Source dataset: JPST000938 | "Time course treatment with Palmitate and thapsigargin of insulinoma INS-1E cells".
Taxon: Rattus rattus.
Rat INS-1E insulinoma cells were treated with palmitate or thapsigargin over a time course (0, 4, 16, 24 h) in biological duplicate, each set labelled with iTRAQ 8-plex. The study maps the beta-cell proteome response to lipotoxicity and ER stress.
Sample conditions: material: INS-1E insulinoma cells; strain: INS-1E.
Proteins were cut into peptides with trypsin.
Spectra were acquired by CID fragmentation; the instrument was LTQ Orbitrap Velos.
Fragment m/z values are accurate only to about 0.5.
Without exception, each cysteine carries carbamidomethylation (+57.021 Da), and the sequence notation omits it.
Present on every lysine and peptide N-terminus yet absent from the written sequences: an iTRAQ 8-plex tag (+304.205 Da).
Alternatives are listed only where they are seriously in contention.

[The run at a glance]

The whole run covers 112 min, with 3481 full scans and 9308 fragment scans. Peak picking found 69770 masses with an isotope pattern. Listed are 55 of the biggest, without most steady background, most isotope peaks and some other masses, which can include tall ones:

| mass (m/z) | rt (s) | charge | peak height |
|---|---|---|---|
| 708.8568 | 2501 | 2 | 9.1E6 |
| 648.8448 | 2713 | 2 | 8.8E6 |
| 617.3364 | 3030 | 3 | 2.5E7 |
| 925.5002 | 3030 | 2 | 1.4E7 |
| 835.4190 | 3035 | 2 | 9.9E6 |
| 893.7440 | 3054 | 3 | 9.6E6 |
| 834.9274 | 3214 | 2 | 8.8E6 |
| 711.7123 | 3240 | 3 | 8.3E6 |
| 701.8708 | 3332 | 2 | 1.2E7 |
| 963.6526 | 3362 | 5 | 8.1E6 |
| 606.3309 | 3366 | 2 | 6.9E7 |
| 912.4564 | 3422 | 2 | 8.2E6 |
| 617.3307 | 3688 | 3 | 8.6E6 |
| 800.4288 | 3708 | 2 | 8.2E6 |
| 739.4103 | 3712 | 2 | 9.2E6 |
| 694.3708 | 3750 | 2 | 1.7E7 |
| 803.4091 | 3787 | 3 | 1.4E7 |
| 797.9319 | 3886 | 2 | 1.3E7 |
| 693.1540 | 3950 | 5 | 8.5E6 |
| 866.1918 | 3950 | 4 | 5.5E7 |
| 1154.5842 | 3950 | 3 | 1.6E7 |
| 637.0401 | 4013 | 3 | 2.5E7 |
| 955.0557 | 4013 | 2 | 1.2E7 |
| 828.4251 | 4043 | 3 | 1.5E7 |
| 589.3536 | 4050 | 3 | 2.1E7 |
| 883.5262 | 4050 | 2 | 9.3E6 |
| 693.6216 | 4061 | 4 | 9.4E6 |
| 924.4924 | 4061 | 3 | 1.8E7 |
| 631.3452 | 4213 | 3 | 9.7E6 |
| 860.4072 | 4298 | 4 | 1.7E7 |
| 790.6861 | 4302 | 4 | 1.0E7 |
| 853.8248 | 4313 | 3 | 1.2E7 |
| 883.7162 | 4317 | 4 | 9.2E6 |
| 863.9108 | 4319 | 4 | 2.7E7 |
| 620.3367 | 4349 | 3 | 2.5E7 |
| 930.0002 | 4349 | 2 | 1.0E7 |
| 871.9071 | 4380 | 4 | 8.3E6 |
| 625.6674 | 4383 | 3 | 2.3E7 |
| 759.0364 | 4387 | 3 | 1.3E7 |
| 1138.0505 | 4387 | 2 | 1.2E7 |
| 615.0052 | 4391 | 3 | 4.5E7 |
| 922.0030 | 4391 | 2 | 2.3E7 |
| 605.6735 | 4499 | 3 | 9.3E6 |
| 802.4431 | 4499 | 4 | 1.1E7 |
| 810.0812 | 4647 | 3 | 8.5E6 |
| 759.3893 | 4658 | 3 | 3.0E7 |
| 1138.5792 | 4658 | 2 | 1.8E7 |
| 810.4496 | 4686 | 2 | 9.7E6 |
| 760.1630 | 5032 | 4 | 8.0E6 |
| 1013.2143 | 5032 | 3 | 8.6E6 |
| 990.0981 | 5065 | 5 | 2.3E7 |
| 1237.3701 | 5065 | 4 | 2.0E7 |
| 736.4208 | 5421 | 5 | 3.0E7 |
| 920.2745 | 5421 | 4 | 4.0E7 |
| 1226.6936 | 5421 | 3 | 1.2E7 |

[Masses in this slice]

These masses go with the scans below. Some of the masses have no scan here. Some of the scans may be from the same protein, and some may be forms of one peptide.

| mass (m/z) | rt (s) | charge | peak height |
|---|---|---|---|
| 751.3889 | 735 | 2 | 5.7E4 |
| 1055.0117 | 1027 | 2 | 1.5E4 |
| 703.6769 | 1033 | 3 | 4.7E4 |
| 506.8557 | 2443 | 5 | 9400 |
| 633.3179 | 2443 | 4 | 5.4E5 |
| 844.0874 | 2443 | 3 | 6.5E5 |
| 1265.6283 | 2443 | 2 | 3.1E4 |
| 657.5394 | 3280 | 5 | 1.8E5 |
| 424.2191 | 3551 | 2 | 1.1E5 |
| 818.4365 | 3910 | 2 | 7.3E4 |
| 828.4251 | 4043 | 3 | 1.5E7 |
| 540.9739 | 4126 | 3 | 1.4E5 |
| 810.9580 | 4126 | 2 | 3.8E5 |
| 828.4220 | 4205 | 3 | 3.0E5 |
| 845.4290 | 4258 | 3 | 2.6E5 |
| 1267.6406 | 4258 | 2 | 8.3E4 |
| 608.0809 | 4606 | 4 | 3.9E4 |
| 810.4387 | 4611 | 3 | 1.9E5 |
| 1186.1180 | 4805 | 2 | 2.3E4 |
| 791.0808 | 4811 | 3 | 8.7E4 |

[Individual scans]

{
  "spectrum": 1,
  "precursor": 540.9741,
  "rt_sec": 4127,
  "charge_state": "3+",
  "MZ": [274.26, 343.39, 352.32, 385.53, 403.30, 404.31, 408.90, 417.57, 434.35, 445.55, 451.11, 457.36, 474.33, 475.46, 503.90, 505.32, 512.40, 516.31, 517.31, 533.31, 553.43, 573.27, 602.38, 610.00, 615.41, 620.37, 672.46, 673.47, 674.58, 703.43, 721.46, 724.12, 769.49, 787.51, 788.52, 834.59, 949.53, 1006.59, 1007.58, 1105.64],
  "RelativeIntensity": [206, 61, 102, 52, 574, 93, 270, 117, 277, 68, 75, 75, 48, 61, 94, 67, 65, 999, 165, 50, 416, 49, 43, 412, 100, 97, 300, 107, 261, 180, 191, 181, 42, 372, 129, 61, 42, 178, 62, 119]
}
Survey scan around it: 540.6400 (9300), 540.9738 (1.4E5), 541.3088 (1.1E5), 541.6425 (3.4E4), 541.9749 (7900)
Peptide: EVSTLDGVLEVR
Posterior probability: 99%
Also possible: none in contention
Protein: Zinc transporter 6 (Slc30a6, A0A8J8YBF1, Rattus norvegicus)
Fragment matches: 516.31: y4; 403.30: y3; 553.43: b8^2+; 610.00: b9^2+; 787.51: y7; 672.46: y6; 434.35: b1; 674.58: b10^2+; 274.26: y2; 721.46: b4; 724.12: b11^2+; 703.43: b4-18; 1006.59: b7; 517.31: y4 M+1; 788.52: y7 M+1; 1105.64: b8; 673.47: y6 M+1; 615.41: y5; 620.37: b3; 503.90: b7^2+; 404.31: y3 M+1; 451.11: y8^2+; 505.32: a2; 1007.58: b7 M+1; 475.46: b6^2+; 834.59: b5; 533.31: b2; 602.38: b3-18; 769.49: y7-18; 949.53: b6

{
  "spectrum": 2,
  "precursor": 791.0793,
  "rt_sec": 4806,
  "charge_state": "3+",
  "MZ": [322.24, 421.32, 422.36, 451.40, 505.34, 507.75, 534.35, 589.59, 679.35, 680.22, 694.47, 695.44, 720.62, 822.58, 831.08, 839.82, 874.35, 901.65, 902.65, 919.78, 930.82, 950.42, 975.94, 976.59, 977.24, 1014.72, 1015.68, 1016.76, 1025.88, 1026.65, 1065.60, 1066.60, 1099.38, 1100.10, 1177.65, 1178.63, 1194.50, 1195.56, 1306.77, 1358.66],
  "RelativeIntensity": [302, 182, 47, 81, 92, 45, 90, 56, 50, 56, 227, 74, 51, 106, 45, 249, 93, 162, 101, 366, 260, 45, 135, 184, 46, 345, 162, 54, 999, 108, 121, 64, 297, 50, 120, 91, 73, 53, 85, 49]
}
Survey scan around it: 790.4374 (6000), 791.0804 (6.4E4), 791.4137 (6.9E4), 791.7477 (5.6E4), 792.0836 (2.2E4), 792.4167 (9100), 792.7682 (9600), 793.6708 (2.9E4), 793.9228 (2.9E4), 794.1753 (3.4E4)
Peptide: SLPADILYEDQQCLVFR
Posterior probability: 99%
Also possible: none in contention
Protein: Histidine triad nucleotide binding protein 2 (Hint2, D4AB01, Rattus norvegicus)
Fragment matches: 1025.88: b15^2+; 919.78: b13^2+; 1014.72: b7; 322.24: y2; 1099.38: b16^2+; 839.82: b12^2+; 694.47: y5; 421.32: y3; 901.65: b6; 1015.68: b7 M+1; 975.94: b14^2+; 1065.60: y8; 1177.65: b8; 822.58: y6; 902.65: b6 M+1; 505.34: b2; 1178.63: b8 M+1; 534.35: y4; 1306.77: b9; 451.40: b6^2+; 695.44: y5 M+1; 1194.50: y9; 1066.60: y8 M+1; 1195.56: y9 M+1; 679.35: y10^2+; 422.36: y3 M+1; 950.42: y7

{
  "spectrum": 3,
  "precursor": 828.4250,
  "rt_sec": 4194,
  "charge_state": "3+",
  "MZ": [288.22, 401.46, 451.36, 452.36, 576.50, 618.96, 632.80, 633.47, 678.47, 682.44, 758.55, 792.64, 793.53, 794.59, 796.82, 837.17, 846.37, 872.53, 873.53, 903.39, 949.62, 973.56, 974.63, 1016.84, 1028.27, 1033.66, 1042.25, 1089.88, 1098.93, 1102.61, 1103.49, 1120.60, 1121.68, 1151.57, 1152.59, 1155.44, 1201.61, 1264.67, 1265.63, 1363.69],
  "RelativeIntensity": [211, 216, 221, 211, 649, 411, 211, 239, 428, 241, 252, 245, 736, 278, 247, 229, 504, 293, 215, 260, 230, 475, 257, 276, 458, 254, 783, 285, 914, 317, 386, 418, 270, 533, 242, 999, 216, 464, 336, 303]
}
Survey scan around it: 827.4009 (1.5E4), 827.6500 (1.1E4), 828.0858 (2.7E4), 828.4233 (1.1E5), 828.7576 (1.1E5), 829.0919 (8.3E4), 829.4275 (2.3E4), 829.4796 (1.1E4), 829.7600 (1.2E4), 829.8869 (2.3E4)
Peptide: MLLDPM[Dioxidation]GGIVM[Oxidation]TNDGNAILR
Posterior probability: 40%
Also possible: none in contention
Protein: T-complex protein 1 subunit gamma (Cct3, Q6P502, Rattus norvegicus), if the peptide is right
Fragment matches: 1155.44: b19^2+; 1098.93: b18^2+; 1042.25: b17^2+; 576.50: b8^2+; 1151.57: b8; 973.56: y9; 1264.67: b9; 1120.60: y10; 1265.63: b9 M+1; 1363.69: b10; 872.53: y8; 1121.68: y10 M+1; 974.63: y9 M+1; 758.55: y7; 1152.59: b8 M+1; 682.44: b10^2+; 949.62: b15^2+; 401.46: y3; 1201.61: y11-18; 288.22: y2

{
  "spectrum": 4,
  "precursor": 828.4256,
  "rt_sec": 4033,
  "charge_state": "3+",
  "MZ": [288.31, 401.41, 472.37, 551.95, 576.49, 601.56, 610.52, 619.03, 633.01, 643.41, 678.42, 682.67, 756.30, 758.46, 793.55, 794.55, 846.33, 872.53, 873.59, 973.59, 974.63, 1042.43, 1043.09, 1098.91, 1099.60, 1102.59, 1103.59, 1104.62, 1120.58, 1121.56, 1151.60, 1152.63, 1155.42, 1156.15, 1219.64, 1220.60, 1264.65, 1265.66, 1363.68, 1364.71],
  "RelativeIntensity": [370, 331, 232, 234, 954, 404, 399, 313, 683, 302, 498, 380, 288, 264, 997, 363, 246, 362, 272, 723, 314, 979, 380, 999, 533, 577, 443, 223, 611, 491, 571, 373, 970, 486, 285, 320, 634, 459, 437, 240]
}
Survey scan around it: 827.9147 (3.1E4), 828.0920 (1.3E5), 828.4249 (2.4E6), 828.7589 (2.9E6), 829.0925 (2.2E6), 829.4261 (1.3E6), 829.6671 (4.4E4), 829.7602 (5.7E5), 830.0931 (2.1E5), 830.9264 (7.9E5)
Peptide: MLLDPM[Dioxidation]GGIVM[Oxidation]TNDGNAILR
Posterior probability: 55%
Also possible: M[Dioxidation]LLDPMGGIVM[Oxidation]TNDGNAILR (30%)
The doubt is over which residue is modified.
Protein: T-complex protein 1 subunit gamma (Cct3, Q6P502, Rattus norvegicus)
Fragment matches (first sequence): 1098.91: b18^2+; 1042.43: b17^2+; 1155.42: b19^2+; 973.59: y9; 1264.65: b9; 1120.58: y10; 1151.60: b8; 1121.56: y10 M+1; 1265.66: b9 M+1; 1363.68: b10; 610.52: y11^2+; 682.67: b10^2+; 1152.63: b8 M+1; 288.31: y2; 872.53: y8; 401.41: y3; 974.63: y9 M+1; 643.41: y6; 756.30: b11^2+; 1219.64: y11; 758.46: y7; 1364.71: b10 M+1; 551.95: y10-18^2+; 472.37: y4

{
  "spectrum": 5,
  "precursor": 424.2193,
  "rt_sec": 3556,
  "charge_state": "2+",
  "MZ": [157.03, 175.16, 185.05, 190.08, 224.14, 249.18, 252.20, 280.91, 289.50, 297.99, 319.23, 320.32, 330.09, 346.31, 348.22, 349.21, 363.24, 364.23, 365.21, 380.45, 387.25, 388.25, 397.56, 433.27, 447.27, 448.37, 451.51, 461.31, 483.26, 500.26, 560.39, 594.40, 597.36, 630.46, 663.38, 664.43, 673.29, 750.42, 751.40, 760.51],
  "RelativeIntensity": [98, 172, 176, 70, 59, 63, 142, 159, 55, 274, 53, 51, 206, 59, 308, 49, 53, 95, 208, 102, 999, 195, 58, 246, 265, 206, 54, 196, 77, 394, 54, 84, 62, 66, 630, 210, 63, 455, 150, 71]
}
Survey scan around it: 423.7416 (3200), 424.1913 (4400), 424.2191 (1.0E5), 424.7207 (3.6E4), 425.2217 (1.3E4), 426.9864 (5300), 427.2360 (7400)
Peptide: unidentified

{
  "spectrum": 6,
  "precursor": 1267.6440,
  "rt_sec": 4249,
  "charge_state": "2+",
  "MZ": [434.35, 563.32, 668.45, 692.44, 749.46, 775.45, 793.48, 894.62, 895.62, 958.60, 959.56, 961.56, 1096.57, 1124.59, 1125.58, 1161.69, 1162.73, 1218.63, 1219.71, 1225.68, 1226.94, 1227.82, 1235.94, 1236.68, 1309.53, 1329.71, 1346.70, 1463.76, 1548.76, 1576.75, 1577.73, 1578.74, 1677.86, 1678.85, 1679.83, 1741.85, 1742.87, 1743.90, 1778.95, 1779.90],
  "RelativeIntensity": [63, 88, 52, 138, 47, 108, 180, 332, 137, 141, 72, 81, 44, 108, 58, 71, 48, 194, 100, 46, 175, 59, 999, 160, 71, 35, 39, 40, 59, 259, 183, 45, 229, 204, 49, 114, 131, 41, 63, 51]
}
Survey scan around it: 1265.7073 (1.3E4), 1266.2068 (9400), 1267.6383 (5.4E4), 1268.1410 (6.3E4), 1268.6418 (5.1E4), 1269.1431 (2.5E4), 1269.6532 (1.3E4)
Peptide: EEETPAYQGPGIPELLSPM[Oxidation]R
Posterior probability: 90%
Also possible: none in contention
Protein: Protein OS-9 (Os9, Q5RKH6, Rattus norvegicus)
Fragment matches: 1576.75: b12; 1577.73: b12 M+1; 793.48: b4; 958.60: y8; 692.44: b3; 1742.87: y16 M+1; 1741.85: y16; 775.45: b4-18; 1124.59: b7; 563.32: b2; 961.56: b6; 959.56: y8 M+1; 1309.53: b9; 434.35: b1; 1548.76: a12; 1125.58: b7 M+1; 1225.68: y11; 1096.57: a7; 1463.76: b11

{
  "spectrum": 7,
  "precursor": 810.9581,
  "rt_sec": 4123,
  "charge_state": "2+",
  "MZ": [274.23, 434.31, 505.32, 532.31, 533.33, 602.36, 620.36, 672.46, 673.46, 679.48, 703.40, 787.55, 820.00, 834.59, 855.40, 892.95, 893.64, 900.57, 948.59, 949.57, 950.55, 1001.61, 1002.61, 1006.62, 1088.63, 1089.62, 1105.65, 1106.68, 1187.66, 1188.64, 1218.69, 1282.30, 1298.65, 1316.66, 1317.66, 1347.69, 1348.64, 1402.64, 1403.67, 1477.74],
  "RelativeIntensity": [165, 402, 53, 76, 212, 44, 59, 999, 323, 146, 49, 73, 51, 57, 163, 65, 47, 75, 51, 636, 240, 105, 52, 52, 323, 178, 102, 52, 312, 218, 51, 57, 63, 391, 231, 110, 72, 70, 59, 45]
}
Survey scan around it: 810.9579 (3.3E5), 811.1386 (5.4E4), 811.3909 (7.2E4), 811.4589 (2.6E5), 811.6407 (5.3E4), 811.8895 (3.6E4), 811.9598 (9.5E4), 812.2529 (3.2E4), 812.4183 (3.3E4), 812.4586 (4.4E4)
Same neutral mass as scan 1, in a different charge state and at about the same time. Recurring here: that scan's b3, b5, b6, b7, b8, y2, y6 and y7.
Peptide: EVSTLDGVLEVR
Posterior probability: 99%
Also possible: none in contention
Protein: Zinc transporter 6 (Slc30a6, A0A8J8YBF1, Rattus norvegicus)
Fragment matches: 672.46: y6; 949.57: b6; 434.31: b1; 673.46: y6 M+1; 1088.63: y10; 1187.66: y11; 950.55: b6 M+1; 1188.64: y11 M+1; 533.33: b2; 1089.62: y10 M+1; 274.23: y2; 1347.69: b10; 1001.61: y9; 1105.65: b8; 900.57: y8; 787.55: y7; 1348.64: b10 M+1; 620.36: b3; 834.59: b5; 505.32: a2; 1006.62: b7; 1002.61: y9 M+1; 1106.68: b8 M+1; 1218.69: b9; 703.40: b4-18; 602.36: b3-18

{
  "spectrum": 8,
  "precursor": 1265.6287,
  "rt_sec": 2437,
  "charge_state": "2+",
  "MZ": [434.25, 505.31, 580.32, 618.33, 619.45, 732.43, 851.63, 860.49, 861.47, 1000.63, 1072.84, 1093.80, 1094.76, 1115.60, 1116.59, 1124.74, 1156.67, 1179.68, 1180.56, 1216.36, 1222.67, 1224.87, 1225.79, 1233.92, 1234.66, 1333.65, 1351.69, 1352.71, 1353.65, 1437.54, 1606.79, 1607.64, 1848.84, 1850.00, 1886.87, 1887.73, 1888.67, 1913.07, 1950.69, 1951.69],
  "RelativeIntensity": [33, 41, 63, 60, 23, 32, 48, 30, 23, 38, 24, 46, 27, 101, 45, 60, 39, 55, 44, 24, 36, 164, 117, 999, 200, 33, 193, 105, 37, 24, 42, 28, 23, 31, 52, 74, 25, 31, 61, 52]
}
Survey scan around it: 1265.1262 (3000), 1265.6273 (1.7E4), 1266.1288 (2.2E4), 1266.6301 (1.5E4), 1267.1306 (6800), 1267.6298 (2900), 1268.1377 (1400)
Peptide: EAINQGM[Oxidation]DEELERDEK
Posterior probability: 99%
Also possible: none in contention
Protein: Pyruvate dehydrogenase E1 component subunit beta, mitochondrial (Pdhb, P49432, Rattus norvegicus)
Fragment matches: 1351.69: y8; 1352.71: y8 M+1; 580.32: y2; 618.33: b3; 1179.68: b8; 851.63: y4; 1093.80: y6; 1180.56: b8 M+1; 505.31: b2; 1222.67: y7; 1333.65: y8-18; 732.43: b4; 1913.07: y13; 860.49: b5; 1094.76: y6 M+1; 1437.54: b10; 619.45: b3 M+1

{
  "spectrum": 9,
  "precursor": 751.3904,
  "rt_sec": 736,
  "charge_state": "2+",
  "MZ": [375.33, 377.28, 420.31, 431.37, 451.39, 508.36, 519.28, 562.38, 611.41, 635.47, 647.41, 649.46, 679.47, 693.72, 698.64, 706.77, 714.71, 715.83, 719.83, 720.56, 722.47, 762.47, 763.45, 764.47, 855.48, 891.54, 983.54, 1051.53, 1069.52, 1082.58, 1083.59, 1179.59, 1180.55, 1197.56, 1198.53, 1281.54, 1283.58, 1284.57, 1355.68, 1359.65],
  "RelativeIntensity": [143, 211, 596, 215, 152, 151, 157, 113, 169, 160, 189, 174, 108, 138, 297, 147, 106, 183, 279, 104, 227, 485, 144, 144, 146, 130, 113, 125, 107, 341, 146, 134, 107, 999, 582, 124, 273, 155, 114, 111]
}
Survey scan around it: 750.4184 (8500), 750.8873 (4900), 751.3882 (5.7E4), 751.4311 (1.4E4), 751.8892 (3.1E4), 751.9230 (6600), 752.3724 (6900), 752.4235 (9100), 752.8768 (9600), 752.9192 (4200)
Peptide: DVQDECK
Posterior probability: 99%
Also possible: none in contention
Protein: Oxaloacetate tautomerase FAHD1, mitochondrial (Fahd1, Q6AYQ8, Rattus norvegicus)
Fragment matches: 420.31: b1; 762.47: b4; 1082.58: y6; 722.47: y3-18; 647.41: b3; 611.41: y2; 519.28: b2; 451.39: y1; 1083.59: y6 M+1; 855.48: y4; 763.45: b4 M+1; 891.54: b5; 1051.53: b6; 983.54: y5

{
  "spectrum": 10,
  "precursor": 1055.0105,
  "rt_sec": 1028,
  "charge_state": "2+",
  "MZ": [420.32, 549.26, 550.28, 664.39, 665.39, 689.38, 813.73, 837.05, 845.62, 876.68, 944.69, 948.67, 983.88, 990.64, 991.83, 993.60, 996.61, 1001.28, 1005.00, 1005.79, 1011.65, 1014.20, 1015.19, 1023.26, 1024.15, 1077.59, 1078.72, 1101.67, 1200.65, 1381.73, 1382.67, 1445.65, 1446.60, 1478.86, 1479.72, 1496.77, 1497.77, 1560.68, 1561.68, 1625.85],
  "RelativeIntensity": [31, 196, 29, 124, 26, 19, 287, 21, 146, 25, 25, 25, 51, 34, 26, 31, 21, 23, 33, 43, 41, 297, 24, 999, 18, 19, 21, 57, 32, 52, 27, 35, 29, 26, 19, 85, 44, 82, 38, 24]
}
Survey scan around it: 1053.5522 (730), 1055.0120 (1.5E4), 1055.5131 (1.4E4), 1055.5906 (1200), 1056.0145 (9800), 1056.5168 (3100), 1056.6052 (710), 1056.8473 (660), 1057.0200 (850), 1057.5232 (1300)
Peptide: DGM[Oxidation]ERVPQPDDSTSVR
Posterior probability: 90%
Also possible: none in contention
Protein: Protein O-glucosyltransferase 3 (Poglut3, Q566E5, Rattus norvegicus)
Fragment matches: 549.26: y5; 845.62: y15^2+; 664.39: y6; 1560.68: b11; 1101.67: y10; 1561.68: b11 M+1; 1445.65: b10; 990.64: b6-18; 1200.65: y11; 420.32: b1; 550.28: y5 M+1; 1446.60: b10 M+1; 991.83: b6-18 M+1; 665.39: y6 M+1; 1077.59: a7

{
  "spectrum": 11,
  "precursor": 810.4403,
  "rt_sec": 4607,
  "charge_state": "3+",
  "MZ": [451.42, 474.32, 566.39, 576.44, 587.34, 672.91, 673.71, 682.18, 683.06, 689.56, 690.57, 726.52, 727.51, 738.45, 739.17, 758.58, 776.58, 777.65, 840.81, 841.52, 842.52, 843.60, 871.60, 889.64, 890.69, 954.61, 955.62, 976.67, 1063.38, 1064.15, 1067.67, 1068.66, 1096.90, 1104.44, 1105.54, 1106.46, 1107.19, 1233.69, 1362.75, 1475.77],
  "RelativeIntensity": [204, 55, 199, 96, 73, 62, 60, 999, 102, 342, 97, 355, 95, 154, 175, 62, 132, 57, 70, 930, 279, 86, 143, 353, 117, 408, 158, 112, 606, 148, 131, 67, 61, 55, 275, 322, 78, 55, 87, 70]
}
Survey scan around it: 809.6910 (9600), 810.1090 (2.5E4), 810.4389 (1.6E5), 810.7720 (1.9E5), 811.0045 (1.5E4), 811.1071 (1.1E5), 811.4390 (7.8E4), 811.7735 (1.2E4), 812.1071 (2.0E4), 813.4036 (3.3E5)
Peptide: GTLLSLSEQELLDCDK
Posterior probability: 99%
Also possible: none in contention
Protein: Cathepsin F (Ctsf, Q499S6, Rattus norvegicus)
Fragment matches: 682.18: b10^2+; 841.52: y4; 954.61: y5; 726.52: y3; 889.64: b6; 689.56: b4; 842.52: y4 M+1; 451.42: y1; 566.39: y2; 955.62: y5 M+1; 738.45: b11^2+; 776.58: b5; 1067.67: y6; 890.69: b6 M+1; 976.67: b7; 690.57: b4 M+1; 576.44: b3; 1362.75: b10; 1475.77: b11; 1068.66: y6 M+1; 758.58: b5-18; 672.91: b10-18^2+; 777.65: b5 M+1; 1233.69: b9

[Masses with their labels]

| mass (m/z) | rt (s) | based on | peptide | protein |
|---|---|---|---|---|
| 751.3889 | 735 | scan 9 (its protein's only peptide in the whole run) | DVQDECK | Fahd1 (rests on one peptide) |
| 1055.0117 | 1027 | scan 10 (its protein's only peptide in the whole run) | DGM[Oxidation]ERVPQPDDSTSVR | Poglut3 (rests on one peptide) |
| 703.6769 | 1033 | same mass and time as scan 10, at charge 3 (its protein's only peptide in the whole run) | DGM[Oxidation]ERVPQPDDSTSVR | Poglut3 (rests on one peptide) |
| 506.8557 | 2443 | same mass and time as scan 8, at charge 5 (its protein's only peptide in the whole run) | EAINQGM[Oxidation]DEELERDEK | Pdhb (rests on one peptide) |
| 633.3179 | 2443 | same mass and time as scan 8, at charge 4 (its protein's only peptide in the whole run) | EAINQGM[Oxidation]DEELERDEK | Pdhb (rests on one peptide) |
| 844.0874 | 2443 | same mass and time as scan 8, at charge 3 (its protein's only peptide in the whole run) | EAINQGM[Oxidation]DEELERDEK | Pdhb (rests on one peptide) |
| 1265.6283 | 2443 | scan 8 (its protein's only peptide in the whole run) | EAINQGM[Oxidation]DEELERDEK | Pdhb (rests on one peptide) |
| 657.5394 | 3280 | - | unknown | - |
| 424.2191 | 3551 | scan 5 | unknown | - |
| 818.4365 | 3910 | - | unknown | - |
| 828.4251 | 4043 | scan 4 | MLLDPM[Dioxidation]GGIVM[Oxidation]TNDGNAILR (site uncertain) | Cct3 |
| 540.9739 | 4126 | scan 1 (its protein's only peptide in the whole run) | EVSTLDGVLEVR | Slc30a6 (rests on one peptide) |
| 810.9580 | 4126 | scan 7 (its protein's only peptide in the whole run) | EVSTLDGVLEVR | Slc30a6 (rests on one peptide) |
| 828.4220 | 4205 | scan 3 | MLLDPM[Dioxidation]GGIVM[Oxidation]TNDGNAILR (only a guess) | Cct3, if the peptide is right |
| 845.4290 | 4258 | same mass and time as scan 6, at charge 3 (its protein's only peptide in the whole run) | EEETPAYQGPGIPELLSPM[Oxidation]R | Os9 (rests on one peptide) |
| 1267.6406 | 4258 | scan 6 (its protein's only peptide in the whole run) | EEETPAYQGPGIPELLSPM[Oxidation]R | Os9 (rests on one peptide) |
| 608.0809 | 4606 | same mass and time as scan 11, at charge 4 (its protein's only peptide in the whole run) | GTLLSLSEQELLDCDK | Ctsf (rests on one peptide) |
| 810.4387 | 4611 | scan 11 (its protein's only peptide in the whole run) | GTLLSLSEQELLDCDK | Ctsf (rests on one peptide) |
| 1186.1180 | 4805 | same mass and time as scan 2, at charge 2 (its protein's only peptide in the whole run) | SLPADILYEDQQCLVFR | Hint2 (rests on one peptide) |
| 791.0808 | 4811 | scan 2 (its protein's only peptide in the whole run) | SLPADILYEDQQCLVFR | Hint2 (rests on one peptide) |